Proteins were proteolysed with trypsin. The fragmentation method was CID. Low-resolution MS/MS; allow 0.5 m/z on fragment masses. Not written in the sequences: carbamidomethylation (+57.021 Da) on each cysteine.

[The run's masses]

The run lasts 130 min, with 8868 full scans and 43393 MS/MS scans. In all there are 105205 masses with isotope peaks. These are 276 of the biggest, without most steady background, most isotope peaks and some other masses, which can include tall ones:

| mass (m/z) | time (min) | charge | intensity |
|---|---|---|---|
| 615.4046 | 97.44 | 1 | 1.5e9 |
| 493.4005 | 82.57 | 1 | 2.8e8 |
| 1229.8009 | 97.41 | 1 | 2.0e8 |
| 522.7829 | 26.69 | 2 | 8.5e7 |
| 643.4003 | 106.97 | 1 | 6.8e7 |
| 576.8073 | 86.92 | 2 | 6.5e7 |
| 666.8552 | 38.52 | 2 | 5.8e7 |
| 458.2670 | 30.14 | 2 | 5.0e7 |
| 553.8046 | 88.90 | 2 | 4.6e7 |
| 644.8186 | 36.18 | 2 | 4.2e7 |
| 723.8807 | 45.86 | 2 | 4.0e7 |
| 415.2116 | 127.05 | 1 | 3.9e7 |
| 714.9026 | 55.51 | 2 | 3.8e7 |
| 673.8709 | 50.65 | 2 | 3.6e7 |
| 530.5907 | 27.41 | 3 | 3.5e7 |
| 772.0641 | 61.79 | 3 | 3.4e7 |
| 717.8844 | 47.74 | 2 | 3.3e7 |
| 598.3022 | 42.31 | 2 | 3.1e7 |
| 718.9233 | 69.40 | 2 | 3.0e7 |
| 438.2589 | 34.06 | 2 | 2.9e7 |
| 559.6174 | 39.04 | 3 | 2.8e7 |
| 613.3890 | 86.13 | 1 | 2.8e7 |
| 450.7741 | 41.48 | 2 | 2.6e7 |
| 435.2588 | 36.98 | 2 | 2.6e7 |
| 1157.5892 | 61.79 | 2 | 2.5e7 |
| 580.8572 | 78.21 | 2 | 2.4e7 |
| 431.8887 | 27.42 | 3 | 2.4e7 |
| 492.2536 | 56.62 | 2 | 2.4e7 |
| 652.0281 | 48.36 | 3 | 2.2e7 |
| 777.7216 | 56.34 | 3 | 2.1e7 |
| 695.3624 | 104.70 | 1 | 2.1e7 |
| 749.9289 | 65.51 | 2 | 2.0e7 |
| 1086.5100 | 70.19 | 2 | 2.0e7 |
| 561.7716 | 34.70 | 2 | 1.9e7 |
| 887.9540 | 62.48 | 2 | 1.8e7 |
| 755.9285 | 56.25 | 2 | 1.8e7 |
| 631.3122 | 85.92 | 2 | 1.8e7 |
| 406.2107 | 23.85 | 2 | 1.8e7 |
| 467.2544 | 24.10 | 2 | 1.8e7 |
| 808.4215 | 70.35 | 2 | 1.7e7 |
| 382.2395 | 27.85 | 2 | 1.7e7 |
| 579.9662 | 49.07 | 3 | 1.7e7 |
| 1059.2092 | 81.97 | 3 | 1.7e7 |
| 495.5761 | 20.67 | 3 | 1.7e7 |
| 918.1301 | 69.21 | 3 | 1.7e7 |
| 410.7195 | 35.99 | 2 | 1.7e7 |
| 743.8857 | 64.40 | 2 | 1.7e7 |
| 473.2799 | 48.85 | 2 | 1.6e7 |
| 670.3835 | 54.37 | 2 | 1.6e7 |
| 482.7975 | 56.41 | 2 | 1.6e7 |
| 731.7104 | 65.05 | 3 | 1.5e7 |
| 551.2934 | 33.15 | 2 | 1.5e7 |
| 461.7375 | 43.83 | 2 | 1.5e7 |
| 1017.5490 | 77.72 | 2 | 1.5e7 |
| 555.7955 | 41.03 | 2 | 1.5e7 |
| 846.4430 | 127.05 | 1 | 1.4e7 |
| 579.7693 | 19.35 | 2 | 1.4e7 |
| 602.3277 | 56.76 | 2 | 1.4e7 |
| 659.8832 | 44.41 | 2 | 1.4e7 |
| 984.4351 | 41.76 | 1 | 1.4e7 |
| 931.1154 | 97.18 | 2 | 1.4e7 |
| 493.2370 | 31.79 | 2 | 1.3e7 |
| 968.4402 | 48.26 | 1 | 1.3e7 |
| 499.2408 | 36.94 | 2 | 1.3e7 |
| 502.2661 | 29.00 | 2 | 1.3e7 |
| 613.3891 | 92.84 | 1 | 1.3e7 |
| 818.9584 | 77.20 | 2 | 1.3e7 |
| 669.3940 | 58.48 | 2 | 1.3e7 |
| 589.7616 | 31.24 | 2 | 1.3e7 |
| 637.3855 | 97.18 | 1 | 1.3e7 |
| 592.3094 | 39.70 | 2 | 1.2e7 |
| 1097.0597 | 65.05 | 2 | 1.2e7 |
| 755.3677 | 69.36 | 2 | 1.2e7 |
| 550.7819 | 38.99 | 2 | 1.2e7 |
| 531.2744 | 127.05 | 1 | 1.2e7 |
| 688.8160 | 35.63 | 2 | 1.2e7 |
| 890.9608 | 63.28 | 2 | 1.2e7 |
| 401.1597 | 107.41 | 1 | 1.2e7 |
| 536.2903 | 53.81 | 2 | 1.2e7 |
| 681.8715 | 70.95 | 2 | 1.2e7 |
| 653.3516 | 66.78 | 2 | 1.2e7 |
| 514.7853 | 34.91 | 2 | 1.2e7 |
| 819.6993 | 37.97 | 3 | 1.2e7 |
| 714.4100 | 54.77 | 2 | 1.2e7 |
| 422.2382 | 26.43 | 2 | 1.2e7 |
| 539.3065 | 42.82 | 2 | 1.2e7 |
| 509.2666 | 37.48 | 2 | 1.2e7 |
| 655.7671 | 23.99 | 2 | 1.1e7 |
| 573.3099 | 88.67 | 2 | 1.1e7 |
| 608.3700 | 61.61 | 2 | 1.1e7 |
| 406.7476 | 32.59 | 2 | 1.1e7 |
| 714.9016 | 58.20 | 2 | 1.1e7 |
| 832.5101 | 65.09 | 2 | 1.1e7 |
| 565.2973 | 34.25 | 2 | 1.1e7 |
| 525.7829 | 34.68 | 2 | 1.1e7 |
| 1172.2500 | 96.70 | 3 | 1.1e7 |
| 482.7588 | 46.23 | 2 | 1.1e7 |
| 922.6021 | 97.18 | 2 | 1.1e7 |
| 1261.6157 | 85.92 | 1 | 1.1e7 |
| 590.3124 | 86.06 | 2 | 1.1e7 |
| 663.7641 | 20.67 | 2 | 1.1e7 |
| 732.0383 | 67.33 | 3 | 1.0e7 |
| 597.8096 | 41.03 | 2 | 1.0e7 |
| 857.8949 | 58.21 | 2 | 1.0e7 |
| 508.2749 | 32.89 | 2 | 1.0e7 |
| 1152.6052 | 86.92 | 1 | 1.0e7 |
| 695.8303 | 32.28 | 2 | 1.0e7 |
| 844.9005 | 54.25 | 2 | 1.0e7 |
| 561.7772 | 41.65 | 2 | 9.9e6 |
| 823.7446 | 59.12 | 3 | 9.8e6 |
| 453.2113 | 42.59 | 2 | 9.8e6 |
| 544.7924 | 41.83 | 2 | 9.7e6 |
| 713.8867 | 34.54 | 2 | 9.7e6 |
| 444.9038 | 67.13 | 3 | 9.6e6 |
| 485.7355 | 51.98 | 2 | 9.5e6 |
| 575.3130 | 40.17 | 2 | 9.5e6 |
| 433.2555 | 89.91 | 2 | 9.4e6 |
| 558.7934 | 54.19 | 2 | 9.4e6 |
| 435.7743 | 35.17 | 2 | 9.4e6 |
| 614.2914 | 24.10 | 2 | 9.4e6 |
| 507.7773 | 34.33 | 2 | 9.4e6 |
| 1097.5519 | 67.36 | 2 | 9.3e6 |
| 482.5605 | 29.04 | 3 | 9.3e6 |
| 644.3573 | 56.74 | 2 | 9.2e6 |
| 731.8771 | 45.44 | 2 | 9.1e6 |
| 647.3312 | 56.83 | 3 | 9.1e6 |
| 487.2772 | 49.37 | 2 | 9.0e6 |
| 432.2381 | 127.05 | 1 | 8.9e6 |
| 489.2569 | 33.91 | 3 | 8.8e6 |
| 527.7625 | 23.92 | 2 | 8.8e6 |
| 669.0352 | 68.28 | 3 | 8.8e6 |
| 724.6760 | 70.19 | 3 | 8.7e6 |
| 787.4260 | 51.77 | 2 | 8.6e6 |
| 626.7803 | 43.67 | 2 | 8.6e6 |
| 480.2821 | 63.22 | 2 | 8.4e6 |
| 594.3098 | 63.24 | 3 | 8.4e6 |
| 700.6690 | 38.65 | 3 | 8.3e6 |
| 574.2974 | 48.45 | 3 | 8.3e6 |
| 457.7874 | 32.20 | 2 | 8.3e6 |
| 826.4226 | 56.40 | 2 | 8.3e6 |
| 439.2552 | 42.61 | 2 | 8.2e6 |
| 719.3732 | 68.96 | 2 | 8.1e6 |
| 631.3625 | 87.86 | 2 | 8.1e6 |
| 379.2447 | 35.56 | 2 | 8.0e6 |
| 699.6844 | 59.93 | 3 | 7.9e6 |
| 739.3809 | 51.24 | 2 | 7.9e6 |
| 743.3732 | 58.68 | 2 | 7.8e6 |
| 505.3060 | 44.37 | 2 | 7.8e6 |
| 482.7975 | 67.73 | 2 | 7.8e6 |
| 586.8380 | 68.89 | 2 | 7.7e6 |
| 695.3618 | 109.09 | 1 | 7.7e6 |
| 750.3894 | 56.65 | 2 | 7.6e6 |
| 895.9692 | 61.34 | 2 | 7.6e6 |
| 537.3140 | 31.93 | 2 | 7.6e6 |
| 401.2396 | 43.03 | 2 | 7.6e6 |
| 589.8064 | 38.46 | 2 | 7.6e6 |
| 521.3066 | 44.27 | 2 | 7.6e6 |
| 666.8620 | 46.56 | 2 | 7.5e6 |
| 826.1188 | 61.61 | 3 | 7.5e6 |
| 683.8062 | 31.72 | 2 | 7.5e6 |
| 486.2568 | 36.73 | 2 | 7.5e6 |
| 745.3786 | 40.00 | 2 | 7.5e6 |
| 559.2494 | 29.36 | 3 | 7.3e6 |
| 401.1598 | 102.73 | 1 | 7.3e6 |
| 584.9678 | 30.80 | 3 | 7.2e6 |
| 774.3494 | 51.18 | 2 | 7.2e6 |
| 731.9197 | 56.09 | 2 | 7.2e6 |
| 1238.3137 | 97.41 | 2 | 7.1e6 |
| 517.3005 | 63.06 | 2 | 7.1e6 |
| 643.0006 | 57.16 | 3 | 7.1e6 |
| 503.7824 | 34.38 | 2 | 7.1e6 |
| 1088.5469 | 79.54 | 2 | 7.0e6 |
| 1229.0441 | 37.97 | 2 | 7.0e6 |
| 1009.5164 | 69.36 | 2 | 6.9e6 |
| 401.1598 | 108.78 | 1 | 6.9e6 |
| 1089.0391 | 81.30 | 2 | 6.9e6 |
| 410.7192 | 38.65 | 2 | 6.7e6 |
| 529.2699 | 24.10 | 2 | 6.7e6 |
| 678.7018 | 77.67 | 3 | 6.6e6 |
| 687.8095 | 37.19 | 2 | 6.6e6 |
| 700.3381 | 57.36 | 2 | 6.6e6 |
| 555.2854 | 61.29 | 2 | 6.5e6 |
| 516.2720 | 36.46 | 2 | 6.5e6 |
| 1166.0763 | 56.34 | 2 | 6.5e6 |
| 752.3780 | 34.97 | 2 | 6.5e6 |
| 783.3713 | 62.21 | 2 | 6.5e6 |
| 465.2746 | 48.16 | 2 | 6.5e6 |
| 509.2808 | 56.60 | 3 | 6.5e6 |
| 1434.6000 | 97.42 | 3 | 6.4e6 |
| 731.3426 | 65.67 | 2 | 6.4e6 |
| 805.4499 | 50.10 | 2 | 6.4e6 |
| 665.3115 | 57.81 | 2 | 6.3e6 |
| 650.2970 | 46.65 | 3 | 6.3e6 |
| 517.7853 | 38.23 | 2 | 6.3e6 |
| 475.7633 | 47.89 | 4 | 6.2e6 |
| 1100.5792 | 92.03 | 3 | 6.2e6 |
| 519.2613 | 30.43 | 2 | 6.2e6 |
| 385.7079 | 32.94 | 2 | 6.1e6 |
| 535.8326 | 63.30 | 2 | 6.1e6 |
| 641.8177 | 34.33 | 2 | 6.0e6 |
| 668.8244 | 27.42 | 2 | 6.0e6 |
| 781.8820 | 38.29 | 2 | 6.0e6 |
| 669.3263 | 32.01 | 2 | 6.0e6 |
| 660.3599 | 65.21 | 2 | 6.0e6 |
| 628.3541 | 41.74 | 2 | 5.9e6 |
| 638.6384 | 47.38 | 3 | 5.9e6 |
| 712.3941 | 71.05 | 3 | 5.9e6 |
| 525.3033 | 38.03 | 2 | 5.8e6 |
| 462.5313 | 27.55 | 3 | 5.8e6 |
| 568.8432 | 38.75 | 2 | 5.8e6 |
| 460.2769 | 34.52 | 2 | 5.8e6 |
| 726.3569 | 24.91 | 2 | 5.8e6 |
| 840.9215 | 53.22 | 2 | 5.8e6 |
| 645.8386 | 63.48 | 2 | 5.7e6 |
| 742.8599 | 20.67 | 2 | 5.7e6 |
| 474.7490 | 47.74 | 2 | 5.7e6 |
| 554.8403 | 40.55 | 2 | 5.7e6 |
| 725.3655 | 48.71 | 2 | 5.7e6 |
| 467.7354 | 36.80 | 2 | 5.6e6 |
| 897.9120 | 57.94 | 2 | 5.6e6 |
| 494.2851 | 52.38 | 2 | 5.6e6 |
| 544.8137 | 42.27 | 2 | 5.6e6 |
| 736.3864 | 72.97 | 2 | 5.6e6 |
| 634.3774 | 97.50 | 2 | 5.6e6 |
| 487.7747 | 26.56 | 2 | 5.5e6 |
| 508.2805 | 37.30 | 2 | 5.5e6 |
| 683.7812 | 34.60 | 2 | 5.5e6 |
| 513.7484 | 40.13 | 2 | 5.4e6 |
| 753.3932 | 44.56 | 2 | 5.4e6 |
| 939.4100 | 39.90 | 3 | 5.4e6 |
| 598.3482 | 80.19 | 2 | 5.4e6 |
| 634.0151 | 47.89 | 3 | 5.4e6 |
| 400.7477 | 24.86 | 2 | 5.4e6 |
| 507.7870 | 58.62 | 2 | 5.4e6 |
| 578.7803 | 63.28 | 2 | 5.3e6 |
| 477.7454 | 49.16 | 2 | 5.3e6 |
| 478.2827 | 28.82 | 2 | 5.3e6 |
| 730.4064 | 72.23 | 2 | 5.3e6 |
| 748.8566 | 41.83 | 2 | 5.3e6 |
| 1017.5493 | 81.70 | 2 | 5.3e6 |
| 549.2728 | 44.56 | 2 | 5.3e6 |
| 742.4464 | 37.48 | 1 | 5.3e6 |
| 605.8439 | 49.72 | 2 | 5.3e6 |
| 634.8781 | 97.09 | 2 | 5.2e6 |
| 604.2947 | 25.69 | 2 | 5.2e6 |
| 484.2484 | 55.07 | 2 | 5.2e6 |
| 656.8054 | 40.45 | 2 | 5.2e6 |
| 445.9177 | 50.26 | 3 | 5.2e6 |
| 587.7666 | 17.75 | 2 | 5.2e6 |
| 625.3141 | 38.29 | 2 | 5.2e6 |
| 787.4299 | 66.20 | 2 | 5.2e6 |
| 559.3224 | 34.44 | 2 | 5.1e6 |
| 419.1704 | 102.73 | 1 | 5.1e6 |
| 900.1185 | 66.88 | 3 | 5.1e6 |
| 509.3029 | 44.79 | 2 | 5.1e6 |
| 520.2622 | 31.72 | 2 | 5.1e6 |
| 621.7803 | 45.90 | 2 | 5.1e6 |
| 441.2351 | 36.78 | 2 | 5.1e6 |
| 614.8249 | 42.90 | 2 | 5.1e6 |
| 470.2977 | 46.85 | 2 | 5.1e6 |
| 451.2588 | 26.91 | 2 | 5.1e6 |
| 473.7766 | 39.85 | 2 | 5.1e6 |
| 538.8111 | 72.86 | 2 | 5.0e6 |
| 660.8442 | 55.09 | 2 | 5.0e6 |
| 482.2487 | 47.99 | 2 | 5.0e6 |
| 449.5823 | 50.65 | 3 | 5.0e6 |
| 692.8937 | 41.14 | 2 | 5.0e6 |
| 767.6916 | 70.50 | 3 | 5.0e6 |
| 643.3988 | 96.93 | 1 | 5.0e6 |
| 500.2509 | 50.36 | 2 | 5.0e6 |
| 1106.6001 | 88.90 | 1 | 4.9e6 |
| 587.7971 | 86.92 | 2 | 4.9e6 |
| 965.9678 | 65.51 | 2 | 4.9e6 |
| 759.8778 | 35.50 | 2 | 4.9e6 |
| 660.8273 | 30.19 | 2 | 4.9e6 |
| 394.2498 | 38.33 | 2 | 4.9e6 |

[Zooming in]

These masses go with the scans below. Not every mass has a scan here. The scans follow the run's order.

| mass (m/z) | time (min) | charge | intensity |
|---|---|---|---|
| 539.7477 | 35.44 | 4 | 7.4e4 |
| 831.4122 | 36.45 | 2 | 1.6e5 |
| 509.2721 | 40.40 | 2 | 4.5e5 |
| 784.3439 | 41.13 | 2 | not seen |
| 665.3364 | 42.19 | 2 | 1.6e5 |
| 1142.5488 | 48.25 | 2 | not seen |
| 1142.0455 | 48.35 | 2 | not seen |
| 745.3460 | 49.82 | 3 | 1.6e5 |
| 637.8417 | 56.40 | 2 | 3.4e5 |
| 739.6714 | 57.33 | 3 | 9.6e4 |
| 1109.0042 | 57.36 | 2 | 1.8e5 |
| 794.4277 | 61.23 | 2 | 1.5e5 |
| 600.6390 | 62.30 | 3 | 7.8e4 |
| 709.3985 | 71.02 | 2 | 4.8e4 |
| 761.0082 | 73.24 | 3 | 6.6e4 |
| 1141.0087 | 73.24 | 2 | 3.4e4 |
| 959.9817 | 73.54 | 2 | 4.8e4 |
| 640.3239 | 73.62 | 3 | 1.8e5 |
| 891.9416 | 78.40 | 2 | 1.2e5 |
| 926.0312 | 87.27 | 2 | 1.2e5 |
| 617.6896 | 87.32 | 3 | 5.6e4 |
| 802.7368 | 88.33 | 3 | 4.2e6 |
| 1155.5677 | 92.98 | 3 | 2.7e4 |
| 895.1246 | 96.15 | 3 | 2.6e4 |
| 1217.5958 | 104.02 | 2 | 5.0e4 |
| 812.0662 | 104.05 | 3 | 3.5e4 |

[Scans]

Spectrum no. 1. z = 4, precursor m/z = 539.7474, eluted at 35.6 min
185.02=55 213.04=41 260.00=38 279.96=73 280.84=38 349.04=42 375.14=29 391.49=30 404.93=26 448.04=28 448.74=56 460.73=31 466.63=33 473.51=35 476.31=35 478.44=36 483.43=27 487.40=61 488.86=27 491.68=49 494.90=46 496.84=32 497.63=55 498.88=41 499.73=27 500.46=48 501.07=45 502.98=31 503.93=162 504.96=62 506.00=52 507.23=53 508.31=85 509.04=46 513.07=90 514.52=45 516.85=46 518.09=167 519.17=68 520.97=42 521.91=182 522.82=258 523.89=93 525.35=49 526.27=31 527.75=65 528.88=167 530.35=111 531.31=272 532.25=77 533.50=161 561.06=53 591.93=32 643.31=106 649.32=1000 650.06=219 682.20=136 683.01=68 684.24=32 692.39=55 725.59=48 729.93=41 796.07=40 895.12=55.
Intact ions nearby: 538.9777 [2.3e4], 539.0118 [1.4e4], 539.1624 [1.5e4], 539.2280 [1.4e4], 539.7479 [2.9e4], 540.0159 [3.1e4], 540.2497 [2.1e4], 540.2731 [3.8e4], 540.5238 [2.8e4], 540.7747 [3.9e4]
Top hit: unidentified

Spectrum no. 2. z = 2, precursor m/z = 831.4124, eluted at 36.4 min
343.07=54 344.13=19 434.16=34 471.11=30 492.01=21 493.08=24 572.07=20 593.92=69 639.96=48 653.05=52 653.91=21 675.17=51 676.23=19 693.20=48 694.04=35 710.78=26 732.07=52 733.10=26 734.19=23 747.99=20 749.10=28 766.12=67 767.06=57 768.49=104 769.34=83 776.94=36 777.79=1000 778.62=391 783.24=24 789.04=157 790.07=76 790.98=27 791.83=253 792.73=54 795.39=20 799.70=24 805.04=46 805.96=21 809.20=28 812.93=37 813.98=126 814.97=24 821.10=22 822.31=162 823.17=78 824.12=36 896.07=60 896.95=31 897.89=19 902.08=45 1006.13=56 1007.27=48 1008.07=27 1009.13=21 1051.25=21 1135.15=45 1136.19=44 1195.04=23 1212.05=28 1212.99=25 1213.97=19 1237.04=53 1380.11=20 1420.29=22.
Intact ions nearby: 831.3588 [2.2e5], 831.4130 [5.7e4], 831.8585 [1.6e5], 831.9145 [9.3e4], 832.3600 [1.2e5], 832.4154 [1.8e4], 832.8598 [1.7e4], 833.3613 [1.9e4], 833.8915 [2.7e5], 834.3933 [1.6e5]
Top hit: QLALTEGQQVCGETK (90%)
Annotation: 434.16 is y4, 593.92 is y5, 693.20 is y6, 710.78 is y13++, 821.10 is y7, 822.31 is precursor-H2O++, 1006.13 is y9

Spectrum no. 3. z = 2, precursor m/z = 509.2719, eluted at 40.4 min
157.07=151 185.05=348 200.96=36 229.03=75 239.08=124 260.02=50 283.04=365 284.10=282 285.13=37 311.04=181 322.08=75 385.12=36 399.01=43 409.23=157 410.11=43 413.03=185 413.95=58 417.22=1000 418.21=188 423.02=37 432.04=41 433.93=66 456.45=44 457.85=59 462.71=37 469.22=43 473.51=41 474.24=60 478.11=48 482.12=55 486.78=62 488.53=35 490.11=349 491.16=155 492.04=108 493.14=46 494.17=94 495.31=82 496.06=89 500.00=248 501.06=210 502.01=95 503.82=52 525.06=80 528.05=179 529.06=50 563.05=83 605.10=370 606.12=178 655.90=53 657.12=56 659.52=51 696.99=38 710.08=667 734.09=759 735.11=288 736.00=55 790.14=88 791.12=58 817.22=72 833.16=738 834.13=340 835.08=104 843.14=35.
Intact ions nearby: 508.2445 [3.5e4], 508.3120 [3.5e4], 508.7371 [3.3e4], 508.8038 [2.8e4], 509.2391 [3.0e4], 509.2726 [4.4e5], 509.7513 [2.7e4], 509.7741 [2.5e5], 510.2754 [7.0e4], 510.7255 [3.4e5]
Top hit: ALVEDPAFR (99%)
Annotation: 157.07 is a2 or y1-H2O, 185.05 is b2, 322.08 is y2, 413.03 is b4, 413.95 is b4 isotope, 417.22 is y7++, 490.11 is y4, 491.16 is y4 isotope, 528.05 is b5, 529.06 is b5 isotope, 605.10 is y5, 606.12 is y5 isotope, 734.09 is y6, 735.11 is y6 isotope, 833.16 is y7, 834.13 is y7 isotope, 843.14 is b8

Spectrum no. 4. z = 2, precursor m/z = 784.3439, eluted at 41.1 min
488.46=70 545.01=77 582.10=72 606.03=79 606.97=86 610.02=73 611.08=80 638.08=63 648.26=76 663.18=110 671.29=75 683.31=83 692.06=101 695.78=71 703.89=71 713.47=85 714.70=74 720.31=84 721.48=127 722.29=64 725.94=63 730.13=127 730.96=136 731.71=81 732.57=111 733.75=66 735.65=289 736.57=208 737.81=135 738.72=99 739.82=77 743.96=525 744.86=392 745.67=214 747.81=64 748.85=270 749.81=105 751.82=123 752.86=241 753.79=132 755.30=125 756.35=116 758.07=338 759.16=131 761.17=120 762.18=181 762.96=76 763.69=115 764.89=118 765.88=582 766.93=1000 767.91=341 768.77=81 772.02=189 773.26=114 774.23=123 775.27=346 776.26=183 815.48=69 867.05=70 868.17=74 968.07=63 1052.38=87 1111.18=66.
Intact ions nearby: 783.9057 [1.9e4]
Top hit: unassigned

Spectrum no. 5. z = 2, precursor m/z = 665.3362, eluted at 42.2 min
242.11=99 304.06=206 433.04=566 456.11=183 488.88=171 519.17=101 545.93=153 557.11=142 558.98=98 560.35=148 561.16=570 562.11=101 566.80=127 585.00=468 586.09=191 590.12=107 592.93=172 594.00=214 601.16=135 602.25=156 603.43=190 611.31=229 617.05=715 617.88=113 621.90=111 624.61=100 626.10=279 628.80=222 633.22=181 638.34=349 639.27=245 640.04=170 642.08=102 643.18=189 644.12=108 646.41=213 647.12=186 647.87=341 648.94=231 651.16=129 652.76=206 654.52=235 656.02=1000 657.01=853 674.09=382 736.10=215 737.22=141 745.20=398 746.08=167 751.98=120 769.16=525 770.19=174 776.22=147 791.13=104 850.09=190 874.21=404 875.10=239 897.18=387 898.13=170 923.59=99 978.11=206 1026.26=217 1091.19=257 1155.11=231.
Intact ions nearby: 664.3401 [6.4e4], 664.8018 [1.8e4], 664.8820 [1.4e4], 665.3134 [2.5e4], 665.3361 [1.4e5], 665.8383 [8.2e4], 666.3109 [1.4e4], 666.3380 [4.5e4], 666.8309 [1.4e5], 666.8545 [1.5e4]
Top hit: AAEALEALQEER (99%)
Annotation: 304.06 is y2, 433.04 is y3, 456.11 is b5, 561.16 is y4, 562.11 is y4 isotope, 585.00 is b6, 586.09 is b6 isotope, 674.09 is y5, 745.20 is y6, 746.08 is y6 isotope, 769.16 is b8, 770.19 is b8 isotope, 874.21 is y7, 875.10 is y7 isotope, 897.18 is b9, 898.13 is b9 isotope, 1026.26 is b10

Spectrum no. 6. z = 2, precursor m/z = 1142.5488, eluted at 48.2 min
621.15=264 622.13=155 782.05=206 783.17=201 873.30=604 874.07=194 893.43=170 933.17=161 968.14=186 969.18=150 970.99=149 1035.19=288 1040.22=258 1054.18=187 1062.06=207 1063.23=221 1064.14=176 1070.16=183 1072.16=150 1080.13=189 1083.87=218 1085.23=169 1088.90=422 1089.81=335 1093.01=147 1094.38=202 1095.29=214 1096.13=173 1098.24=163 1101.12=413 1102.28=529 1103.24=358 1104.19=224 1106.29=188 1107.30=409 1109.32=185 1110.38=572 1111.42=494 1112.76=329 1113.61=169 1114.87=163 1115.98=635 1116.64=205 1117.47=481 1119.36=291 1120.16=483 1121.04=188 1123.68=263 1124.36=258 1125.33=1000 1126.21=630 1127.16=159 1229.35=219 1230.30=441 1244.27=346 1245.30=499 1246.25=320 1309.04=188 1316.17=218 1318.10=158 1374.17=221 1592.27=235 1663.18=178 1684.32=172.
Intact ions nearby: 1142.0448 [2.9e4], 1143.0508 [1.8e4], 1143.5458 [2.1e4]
Top hit: LTQGYEAM[Oxidation]EPDVQAISASAASK picked at isotope +1 (40%)
Annotation: 621.15 is y7, 893.43 is b8-NH3, 970.99 is y19++, 1035.19 is y20++, 1119.36 is b10-NH3

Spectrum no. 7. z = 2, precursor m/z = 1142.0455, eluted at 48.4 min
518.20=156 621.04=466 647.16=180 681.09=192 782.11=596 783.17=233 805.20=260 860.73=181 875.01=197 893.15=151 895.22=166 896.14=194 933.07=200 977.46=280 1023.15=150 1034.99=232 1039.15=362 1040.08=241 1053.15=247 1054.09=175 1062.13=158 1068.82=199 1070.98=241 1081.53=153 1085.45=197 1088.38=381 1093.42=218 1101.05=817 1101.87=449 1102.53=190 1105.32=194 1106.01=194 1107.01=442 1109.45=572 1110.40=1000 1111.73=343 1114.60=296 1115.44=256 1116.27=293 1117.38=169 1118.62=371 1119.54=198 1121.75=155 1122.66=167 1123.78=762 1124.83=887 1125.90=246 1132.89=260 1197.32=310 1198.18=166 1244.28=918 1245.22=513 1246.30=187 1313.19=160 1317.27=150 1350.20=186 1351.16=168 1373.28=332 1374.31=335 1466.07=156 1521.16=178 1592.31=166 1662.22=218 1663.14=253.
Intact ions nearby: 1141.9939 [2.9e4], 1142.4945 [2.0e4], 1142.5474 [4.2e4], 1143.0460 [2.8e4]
Top hit: LTQGYEAM[Oxidation]EPDVQAISASAASK (90%)
Annotation: 621.04 is y7, 805.20 is y9, 860.73 is y17++, 893.15 is b8-NH3, 933.07 is y10, 1034.99 is y20++, 1039.15 is b9, 1040.08 is b9 isotope, 1085.45 is y21++, 1132.89 is precursor-H2O++, 1244.28 is y13, 1245.22 is y13 isotope, 1350.20 is b12, 1351.16 is b12 isotope, 1373.28 is y14, 1374.31 is y14 isotope

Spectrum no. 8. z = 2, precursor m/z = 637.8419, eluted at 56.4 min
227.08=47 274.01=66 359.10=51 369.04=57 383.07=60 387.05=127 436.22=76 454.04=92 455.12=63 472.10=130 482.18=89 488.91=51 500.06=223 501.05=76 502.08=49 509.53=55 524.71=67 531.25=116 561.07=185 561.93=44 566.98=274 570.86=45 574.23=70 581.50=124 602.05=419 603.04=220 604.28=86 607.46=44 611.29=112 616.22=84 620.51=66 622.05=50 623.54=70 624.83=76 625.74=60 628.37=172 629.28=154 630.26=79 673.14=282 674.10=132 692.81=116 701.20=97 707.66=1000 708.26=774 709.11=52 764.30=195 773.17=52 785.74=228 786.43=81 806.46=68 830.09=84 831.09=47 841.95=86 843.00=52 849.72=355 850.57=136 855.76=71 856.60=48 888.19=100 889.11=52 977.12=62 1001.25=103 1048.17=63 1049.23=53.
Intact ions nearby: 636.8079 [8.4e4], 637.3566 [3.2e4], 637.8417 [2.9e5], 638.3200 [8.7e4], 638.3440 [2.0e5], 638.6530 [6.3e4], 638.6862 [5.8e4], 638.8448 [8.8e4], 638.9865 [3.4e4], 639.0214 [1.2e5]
Top hit: CLLDGNLLQTK (95%)
Annotation: 274.01 is b2, 369.04 is b3-H2O, 387.05 is b3, 472.10 is y4-NH3, 488.91 is y4, 602.05 is y5, 603.04 is y5 isotope, 673.14 is b6, 674.10 is b6 isotope, 773.17 is y7, 888.19 is y8, 889.11 is y8 isotope, 1001.25 is y9

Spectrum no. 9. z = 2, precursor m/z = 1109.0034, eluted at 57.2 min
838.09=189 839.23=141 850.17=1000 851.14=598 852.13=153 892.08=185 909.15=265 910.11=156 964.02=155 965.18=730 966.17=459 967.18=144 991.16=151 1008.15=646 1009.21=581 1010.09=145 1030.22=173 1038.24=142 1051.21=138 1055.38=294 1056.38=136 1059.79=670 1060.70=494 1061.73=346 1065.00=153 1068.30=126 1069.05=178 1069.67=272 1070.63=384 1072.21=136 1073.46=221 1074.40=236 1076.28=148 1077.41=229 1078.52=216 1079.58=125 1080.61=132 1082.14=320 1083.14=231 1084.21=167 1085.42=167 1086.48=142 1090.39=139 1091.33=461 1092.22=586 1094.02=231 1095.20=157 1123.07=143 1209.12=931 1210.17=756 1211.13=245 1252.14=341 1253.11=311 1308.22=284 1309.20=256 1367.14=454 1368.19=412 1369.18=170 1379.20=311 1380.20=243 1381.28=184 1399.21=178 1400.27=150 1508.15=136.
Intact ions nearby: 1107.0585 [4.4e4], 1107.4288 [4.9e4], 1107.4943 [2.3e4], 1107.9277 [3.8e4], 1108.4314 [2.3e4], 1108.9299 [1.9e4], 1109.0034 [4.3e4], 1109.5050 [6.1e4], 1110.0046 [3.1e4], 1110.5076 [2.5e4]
Top hit: AAEYFQQAVDEDPSNELYK (99%)
Annotation: 838.09 is b7, 850.17 is y7, 851.14 is y7 isotope, 892.08 is b8-NH3, 909.15 is b8, 910.11 is b8 isotope, 965.18 is y8, 966.17 is y8 isotope, 991.16 is b9-NH3, 1008.15 is b9, 1094.02 is y9, 1095.20 is y9 isotope, 1123.07 is b10, 1209.12 is y10, 1210.17 is y10 isotope, 1252.14 is b11, 1253.11 is b11 isotope, 1308.22 is y11, 1309.20 is y11 isotope, 1367.14 is b12, 1368.19 is b12 isotope, 1379.20 is y12, 1380.20 is y12 isotope

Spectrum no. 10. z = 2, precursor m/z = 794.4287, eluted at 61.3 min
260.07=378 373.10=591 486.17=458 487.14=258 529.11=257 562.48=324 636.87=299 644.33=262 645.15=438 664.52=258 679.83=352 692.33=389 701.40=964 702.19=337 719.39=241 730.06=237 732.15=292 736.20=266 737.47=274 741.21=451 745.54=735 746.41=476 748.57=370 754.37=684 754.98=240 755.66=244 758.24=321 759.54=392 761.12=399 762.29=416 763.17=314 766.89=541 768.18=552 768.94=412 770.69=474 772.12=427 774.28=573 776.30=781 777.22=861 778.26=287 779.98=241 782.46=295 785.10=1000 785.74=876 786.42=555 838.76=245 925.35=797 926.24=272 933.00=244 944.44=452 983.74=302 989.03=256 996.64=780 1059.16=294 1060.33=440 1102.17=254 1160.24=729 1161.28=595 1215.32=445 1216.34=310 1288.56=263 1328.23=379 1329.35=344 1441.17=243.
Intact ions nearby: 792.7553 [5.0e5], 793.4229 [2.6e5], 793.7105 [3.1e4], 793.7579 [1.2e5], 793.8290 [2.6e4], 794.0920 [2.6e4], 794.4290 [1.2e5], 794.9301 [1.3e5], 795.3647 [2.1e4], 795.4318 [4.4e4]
Top hit: GEIQTDSEELLIIK (99%)
Annotation: 260.07 is y2, 373.10 is y3, 486.17 is y4, 529.11 is b5, 645.15 is y11++, 701.40 is y12++, 785.10 is precursor-H2O++, 944.44 is y8, 1215.32 is b11, 1216.34 is b11 isotope, 1288.56 is y11

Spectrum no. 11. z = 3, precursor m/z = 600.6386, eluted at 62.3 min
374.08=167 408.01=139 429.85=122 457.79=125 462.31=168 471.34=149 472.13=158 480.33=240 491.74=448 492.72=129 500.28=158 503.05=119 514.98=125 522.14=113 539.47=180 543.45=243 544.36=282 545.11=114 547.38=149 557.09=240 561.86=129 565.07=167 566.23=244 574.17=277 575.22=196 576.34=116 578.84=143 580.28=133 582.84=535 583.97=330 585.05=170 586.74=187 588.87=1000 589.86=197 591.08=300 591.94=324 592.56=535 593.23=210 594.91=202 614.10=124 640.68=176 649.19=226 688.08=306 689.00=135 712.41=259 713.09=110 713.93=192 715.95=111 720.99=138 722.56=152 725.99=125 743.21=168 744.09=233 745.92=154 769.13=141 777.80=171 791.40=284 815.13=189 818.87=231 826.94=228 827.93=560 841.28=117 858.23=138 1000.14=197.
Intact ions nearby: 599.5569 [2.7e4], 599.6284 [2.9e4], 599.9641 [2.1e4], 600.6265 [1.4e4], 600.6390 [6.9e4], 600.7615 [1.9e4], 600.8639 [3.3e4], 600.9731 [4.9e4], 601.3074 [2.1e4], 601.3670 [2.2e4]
Top hit: QIGM[Oxidation]FTFTGLNAEQVK (90%)
Annotation: 374.08 is y3, 429.85 is y8++, 480.33 is y9++, 500.28 is b9++, 503.05 is y4, 574.17 is y5, 593.23 is b5, 649.19 is b12++, 688.08 is y6, 689.00 is y6 isotope, 713.93 is b13++, 777.80 is b14++, 841.28 is b7, 858.23 is y8

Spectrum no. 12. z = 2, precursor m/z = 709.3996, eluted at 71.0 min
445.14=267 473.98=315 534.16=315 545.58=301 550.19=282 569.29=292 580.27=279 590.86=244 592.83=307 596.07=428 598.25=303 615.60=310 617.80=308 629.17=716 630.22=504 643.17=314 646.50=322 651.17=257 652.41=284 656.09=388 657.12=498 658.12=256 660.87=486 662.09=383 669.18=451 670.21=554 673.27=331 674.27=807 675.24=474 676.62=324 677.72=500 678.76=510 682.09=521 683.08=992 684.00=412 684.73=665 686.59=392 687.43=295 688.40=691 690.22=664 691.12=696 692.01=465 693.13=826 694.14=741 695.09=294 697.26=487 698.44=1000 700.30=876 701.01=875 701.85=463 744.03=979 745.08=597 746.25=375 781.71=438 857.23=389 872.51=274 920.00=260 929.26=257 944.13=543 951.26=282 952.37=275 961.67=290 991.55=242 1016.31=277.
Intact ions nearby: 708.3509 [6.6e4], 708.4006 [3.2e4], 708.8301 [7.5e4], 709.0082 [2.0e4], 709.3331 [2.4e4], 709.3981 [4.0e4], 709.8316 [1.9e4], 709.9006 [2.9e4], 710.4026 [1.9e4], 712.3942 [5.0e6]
Top hit: STTLATVADILQGK (90%)
Annotation: 445.14 is y4, 473.98 is b5, 673.27 is y6, 700.30 is precursor-H2O++, 744.03 is y7, 944.13 is y9

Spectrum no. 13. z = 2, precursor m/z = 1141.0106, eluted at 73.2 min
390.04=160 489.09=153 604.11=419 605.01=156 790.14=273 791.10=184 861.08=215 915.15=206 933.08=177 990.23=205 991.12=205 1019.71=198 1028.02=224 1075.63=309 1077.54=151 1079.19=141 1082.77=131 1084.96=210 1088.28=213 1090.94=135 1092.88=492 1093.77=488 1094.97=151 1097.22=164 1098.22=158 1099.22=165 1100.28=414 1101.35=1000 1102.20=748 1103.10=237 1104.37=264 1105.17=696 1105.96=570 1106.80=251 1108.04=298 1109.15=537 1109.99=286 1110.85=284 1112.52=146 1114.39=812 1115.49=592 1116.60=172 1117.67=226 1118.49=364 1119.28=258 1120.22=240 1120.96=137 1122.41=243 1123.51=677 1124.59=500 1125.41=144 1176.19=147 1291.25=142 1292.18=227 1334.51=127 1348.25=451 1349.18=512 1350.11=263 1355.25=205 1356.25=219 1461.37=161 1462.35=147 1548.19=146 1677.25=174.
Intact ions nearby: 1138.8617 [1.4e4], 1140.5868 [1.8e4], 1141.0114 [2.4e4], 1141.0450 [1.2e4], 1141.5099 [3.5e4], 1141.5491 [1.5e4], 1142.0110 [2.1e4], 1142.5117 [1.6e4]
Top hit: LLM[Oxidation]DDESLGWDEAWDVTNR (99%)
Annotation: 390.04 is y3, 489.09 is b4 or y4, 604.11 is y5 or b5, 790.14 is y6, 861.08 is y7, 915.15 is b8-H2O, 933.08 is b8, 990.23 is y8 or b9, 1028.02 is y17++, 1088.28 is y9-NH3, 1105.17 is y9, 1176.19 is b10, 1291.25 is y10 or b11, 1348.25 is y11, 1461.37 is y12, 1462.35 is y12 isotope

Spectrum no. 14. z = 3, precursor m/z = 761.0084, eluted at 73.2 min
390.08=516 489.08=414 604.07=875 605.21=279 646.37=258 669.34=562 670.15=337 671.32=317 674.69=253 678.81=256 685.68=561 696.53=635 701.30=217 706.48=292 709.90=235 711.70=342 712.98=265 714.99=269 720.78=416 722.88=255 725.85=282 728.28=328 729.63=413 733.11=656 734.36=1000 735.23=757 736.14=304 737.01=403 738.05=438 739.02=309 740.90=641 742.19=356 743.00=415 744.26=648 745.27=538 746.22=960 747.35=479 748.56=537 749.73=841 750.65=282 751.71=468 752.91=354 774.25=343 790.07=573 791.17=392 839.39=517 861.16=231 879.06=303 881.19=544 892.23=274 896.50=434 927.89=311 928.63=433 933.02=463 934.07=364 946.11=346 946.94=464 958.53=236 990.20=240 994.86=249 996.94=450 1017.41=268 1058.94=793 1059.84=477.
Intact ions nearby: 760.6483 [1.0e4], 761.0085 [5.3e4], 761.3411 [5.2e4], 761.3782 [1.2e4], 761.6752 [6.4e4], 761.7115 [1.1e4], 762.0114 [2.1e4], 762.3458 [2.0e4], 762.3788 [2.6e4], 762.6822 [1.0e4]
Same neutral mass as scan 13, at another charge and at about the same time. Shared peaks include scan 13's y3, y6 and y7.
Top hit: LLM[Oxidation]DDESLGWDEAWDVTNR (90%)
Annotation: 390.08 is y3, 489.08 is y4 or b4, 604.07 is y5 or b5, 646.37 is y10++ or b11++, 674.69 is y11++, 714.99 is b6-H2O, 733.11 is b6, 746.22 is b13++, 790.07 is y6, 839.39 is y14++ or b14++, 861.16 is y7, 990.20 is y8 or b9, 996.94 is b17++

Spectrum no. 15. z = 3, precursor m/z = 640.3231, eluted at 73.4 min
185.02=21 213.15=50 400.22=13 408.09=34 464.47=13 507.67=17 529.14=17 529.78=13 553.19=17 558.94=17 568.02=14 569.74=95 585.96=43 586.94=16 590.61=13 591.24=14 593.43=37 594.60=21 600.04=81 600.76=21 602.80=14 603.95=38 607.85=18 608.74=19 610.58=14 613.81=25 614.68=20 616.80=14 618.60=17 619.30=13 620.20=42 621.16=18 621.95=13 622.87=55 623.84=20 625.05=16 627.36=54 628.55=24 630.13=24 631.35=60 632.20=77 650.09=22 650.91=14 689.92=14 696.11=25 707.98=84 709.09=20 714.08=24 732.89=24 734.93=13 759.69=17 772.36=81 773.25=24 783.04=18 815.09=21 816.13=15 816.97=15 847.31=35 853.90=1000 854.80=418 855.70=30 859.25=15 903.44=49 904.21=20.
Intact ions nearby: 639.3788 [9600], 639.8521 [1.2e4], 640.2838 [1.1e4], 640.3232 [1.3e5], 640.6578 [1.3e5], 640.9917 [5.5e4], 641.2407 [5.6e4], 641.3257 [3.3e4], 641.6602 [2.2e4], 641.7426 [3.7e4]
Top hit: IVYEDLEEIHQFLDR (99%)
Annotation: 185.02 is a2, 213.15 is b2, 569.74 is y13+++, 620.20 is b5, 621.16 is b5 isotope, 707.98 is y11++, 772.36 is y12++, 853.90 is y13++, 903.44 is y14++

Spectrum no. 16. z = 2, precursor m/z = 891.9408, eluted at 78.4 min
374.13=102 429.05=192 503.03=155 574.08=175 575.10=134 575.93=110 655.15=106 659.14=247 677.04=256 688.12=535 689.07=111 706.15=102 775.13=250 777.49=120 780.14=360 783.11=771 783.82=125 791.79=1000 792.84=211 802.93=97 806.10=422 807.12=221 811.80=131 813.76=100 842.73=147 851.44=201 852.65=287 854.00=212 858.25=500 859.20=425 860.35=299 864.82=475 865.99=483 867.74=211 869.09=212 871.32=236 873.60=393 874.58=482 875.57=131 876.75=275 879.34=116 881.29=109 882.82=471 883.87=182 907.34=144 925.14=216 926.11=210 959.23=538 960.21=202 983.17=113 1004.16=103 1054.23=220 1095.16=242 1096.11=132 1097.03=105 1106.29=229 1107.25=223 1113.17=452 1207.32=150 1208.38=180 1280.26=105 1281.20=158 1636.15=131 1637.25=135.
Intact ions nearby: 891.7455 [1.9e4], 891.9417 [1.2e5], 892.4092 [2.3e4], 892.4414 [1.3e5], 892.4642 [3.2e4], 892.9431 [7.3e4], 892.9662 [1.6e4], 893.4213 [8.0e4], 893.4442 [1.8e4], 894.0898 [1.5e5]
Relative to scan 11, this peptide measures about 17.03 Da lighter. Shared peaks include that scan's y3, y4, y5, y6 and y8.
Top hit: [Gln->pyro-Glu]-QIGM[Oxidation]FTFTGLNAEQVK (99%)
Annotation: 374.13 is y3, 429.05 is b4, 503.03 is y4, 574.08 is y5, 659.14 is b6-H2O, 677.04 is b6, 688.12 is y6, 689.07 is y6 isotope, 780.14 is y14++, 806.10 is b7-H2O, 858.25 is y8, 882.82 is precursor-H2O++, 925.14 is b8, 959.23 is y9, 960.21 is y9 isotope, 1095.16 is b10, 1096.11 is b10 isotope, 1106.29 is y10, 1207.32 is y11, 1280.26 is b12

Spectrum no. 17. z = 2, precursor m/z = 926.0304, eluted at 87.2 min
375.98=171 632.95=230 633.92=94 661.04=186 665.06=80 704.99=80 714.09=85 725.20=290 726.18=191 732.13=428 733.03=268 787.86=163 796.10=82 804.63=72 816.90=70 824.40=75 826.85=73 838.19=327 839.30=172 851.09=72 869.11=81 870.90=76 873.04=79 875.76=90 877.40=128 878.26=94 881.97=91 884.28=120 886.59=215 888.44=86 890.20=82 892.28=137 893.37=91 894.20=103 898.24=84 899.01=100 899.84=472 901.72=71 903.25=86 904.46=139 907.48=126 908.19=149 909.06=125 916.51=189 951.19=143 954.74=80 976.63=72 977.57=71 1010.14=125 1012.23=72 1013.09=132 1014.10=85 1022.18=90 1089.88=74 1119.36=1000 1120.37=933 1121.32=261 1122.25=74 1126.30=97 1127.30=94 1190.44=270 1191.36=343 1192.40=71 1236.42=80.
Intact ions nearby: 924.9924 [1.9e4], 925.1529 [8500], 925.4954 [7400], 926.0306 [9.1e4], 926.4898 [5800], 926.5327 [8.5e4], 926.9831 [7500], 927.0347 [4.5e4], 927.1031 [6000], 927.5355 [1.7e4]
Top hit: VPYDWAPAILPVQILR (90%)
Annotation: 632.95 is a5, 661.04 is b5, 714.09 is b6-H2O, 725.20 is y6, 732.13 is b6, 838.19 is y7, 839.30 is y7 isotope, 881.97 is b8-H2O, 951.19 is y8, 1013.09 is b9, 1014.10 is b9 isotope, 1022.18 is y9, 1119.36 is y10, 1126.30 is b10, 1190.44 is y11

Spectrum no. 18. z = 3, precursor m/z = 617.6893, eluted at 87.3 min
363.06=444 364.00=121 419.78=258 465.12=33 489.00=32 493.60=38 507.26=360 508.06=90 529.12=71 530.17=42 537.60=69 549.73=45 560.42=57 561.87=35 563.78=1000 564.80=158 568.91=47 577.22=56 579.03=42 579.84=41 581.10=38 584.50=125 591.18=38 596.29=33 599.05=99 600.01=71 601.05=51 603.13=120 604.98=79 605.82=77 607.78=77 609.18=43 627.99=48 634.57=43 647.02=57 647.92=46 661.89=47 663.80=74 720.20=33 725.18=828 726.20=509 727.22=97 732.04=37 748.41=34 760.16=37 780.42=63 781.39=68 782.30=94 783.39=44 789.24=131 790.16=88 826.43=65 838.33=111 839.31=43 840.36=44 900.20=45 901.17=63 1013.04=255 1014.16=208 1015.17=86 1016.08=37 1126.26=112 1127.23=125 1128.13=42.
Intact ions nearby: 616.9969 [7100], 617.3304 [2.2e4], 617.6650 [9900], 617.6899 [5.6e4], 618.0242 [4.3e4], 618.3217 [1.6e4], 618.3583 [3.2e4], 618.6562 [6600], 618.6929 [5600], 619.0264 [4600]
Same neutral mass as scan 17, in a different charge state and at about the same time. The peaks in common include that scan's b6, b9, b10, y6 and y7.
Top hit: VPYDWAPAILPVQILR (90%)
Annotation: 363.06 is y6++, 419.78 is y7++, 507.26 is b9++, 529.12 is y4, 563.78 is b10++, 603.13 is b11-H2O++, 725.18 is y6, 726.20 is y6 isotope, 732.04 is b6, 782.30 is b14++, 838.33 is y7, 839.31 is y7 isotope, 900.20 is b8, 1013.04 is b9, 1014.16 is b9 isotope, 1126.26 is b10

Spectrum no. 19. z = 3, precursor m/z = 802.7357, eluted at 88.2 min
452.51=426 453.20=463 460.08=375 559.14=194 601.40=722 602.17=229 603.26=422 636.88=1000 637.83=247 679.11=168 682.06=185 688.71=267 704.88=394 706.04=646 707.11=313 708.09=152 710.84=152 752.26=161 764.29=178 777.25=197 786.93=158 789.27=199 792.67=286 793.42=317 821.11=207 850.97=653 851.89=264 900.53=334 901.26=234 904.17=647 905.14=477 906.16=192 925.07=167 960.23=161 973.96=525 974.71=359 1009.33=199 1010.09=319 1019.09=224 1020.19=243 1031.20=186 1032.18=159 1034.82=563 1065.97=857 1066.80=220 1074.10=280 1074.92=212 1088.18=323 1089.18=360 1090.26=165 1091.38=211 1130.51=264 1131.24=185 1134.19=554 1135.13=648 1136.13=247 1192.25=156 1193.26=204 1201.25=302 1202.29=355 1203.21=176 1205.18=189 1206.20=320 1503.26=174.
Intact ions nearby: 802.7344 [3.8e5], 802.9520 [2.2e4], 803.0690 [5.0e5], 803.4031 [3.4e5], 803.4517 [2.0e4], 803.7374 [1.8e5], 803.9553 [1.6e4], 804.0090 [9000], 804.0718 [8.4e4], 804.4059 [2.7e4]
Top hit: IYPGGAFDPLGLADDPEAFAELK (50%); LYPGGAFDPLGLADDPEAFAELK (50%)
The I/L forms fit the peaks equally well.
Annotation for the first candidate: 452.51 is y8++, 460.08 is y4, 559.14 is b6, 601.40 is b12++, 603.26 is y11++, 636.88 is b13++, 679.11 is y13-H2O++, 688.71 is y13++, 706.04 is b7, 707.11 is b7 isotope, 793.42 is y15++, 821.11 is b8, 850.97 is y16++, 900.53 is b18++, 904.17 is y8, 905.14 is y8 isotope, 960.23 is y18++, 973.96 is b19++, 1009.33 is b20++, 1019.09 is y9, 1031.20 is b10, 1065.97 is y21++, 1074.10 is b21++, 1088.18 is b11, 1130.51 is b22++, 1134.19 is y10, 1201.25 is b12, 1205.18 is y11

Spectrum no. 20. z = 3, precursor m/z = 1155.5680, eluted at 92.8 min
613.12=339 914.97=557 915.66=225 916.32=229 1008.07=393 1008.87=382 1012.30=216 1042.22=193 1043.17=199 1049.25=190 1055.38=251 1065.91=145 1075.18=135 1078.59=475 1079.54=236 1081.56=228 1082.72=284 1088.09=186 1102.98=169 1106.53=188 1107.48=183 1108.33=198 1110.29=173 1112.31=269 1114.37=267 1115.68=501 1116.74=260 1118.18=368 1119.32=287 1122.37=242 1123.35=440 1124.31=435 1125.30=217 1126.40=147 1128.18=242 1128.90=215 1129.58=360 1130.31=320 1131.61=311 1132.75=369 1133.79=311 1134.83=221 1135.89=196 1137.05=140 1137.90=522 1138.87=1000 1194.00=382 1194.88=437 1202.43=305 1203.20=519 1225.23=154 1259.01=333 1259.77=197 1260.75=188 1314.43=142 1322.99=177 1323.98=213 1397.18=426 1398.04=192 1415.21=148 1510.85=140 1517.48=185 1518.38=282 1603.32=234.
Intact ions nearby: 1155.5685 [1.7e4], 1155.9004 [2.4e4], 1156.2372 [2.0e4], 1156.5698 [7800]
Top hit: ETAQNQM[Oxidation]QIQNFGEPFFLVIHEGETLADIK picked at isotope +1 (65%); ETAQNQM[Oxidation]QIQN[Deamidated]FGEPFFLVIHEGETLADIK (20%)
The extra dalton could be deamidation or an isotope peak.
Annotation for the first candidate: 914.97 is y16++, 1008.07 is y18++, 1012.30 is y26+++, 1078.59 is y28+++, 1081.56 is y19++, 1112.31 is y10 or y29+++, 1138.87 is y20++, 1202.43 is y21++, 1259.01 is y22++, 1397.18 is y24++

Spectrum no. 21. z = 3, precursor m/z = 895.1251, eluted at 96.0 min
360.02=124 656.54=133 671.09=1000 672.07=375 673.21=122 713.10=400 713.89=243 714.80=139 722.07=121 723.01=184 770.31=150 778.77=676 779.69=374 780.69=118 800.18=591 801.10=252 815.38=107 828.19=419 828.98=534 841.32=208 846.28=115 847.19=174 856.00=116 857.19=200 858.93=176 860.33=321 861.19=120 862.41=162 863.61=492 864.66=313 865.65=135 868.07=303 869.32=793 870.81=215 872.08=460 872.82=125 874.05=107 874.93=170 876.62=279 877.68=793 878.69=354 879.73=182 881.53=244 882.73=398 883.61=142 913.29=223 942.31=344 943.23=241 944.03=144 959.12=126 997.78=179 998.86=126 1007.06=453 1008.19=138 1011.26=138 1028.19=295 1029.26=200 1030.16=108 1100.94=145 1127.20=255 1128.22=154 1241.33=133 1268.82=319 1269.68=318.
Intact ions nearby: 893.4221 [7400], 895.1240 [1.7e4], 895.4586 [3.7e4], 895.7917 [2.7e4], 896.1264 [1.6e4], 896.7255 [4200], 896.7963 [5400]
Top hit: AM[Oxidation]SAYGYEIVQTLIVDIEPDVNVK (90%)
Annotation: 360.02 is y3, 656.54 is b12-H2O++, 671.09 is y6, 672.07 is y6 isotope, 713.10 is b13-H2O++, 722.07 is b13++, 778.77 is b14++, 800.18 is y7, 801.10 is y7 isotope, 828.19 is b15++, 841.32 is y15++, 913.29 is y8, 942.31 is b17++, 997.78 is b18-H2O++, 1007.06 is b18++, 1011.26 is y9-NH3, 1028.19 is y9, 1029.26 is y9 isotope, 1127.20 is y10, 1128.22 is y10 isotope, 1268.82 is b23++

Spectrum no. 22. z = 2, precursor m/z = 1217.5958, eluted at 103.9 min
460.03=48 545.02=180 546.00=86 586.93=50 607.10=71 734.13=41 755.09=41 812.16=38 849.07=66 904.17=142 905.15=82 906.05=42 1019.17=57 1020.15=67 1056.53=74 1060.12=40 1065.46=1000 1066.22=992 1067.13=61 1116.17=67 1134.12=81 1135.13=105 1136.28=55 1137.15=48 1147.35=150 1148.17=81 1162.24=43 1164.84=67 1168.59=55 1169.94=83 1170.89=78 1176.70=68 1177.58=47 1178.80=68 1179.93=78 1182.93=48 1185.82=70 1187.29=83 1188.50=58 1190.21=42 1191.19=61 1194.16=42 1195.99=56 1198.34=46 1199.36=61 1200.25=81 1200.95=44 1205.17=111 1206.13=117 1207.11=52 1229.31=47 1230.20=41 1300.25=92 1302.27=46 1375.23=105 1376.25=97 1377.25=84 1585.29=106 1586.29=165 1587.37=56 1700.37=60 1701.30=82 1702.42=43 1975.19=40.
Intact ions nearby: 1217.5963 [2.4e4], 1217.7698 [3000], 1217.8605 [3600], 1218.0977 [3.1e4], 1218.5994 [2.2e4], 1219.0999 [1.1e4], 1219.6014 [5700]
Top hit: [Formyl]-IYPGGAFDPLGLADDPEAFAELK (60%); [Formyl]-LYPGGAFDPLGLADDPEAFAELK (30%)
The I/L forms fit the peaks equally well.
Annotation for the first candidate: 460.03 is y4, 586.93 is b6, 607.10 is y5, 734.13 is b7, 849.07 is b8, 904.17 is y8, 905.15 is y8 isotope, 1019.17 is y9, 1065.46 is y21++, 1134.12 is y10, 1147.35 is y22++, 1187.29 is y11-H2O, 1205.17 is y11, 1229.31 is b12, 1230.20 is b12 isotope, 1300.25 is b13, 1375.23 is y13, 1376.25 is y13 isotope, 1700.37 is y16

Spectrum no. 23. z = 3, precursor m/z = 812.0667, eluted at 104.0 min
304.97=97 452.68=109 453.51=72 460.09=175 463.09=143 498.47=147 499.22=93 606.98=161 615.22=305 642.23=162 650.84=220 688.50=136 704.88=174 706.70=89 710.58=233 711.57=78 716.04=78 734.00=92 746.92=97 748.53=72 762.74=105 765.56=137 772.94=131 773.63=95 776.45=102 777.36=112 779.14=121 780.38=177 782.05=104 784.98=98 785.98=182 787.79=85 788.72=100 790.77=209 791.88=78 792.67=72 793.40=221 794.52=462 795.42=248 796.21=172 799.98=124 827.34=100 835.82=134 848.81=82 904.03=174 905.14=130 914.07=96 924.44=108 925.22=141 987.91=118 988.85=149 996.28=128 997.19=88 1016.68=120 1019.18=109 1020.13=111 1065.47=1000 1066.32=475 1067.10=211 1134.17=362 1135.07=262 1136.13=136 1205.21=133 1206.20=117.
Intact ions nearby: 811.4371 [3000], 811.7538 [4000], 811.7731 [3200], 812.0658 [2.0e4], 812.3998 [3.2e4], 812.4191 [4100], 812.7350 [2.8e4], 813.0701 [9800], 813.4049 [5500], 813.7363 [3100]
Top hit: [Formyl]-IYPGGAFDPLGLADDPEAFAELK (50%); [Formyl]-LYPGGAFDPLGLADDPEAFAELK (25%)
The I/L forms fit the peaks equally well.
Annotation for the first candidate: 304.97 is b2, 452.68 is y8++, 460.09 is y4, 606.98 is y5, 615.22 is b12++, 650.84 is b13++ or y12-H2O++, 688.50 is y13++, 716.04 is b7-H2O, 734.00 is b7, 765.56 is b15++, 793.40 is y15++, 904.03 is y8, 914.07 is b18++, 924.44 is y17++, 987.91 is b19++, 1016.68 is y20++, 1019.18 is y9, 1065.47 is y21++, 1134.17 is y10, 1135.07 is y10 isotope, 1205.21 is y11, 1206.20 is y11 isotope

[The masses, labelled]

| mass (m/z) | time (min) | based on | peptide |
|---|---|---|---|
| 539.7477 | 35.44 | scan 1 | unassigned |
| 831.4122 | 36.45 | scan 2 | QLALTEGQQVCGETK |
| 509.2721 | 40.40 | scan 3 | ALVEDPAFR |
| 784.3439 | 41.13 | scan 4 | unassigned |
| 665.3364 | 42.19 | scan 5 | AAEALEALQEER |
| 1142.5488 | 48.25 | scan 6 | LTQGYEAM[Oxidation]EPDVQAISASAASK picked at isotope +1 (only a guess) |
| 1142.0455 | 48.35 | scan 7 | LTQGYEAM[Oxidation]EPDVQAISASAASK |
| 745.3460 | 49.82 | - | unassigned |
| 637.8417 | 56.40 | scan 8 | CLLDGNLLQTK |
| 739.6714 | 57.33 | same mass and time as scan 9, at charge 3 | AAEYFQQAVDEDPSNELYK |
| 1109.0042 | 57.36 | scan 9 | AAEYFQQAVDEDPSNELYK |
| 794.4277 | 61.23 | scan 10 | GEIQTDSEELLIIK |
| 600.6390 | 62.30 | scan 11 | QIGM[Oxidation]FTFTGLNAEQVK |
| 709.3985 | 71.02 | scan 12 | STTLATVADILQGK |
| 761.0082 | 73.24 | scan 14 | LLM[Oxidation]DDESLGWDEAWDVTNR |
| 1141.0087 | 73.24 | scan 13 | LLM[Oxidation]DDESLGWDEAWDVTNR |
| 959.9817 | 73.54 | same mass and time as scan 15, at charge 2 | IVYEDLEEIHQFLDR |
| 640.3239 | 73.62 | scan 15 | IVYEDLEEIHQFLDR |
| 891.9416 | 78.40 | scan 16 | [Gln->pyro-Glu]-QIGM[Oxidation]FTFTGLNAEQVK |
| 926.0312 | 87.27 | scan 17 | VPYDWAPAILPVQILR |
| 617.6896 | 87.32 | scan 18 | VPYDWAPAILPVQILR |
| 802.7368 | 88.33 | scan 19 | IYPGGAFDPLGLADDPEAFAELK (I or L uncertain) |
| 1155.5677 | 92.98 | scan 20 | ETAQNQM[Oxidation]QIQNFGEPFFLVIHEGETLADIK picked at isotope +1 (uncertain) |
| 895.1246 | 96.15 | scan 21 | AM[Oxidation]SAYGYEIVQTLIVDIEPDVNVK |
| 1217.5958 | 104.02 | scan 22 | [Formyl]-IYPGGAFDPLGLADDPEAFAELK (I or L uncertain) |
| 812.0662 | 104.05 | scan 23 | [Formyl]-IYPGGAFDPLGLADDPEAFAELK (only a guess) |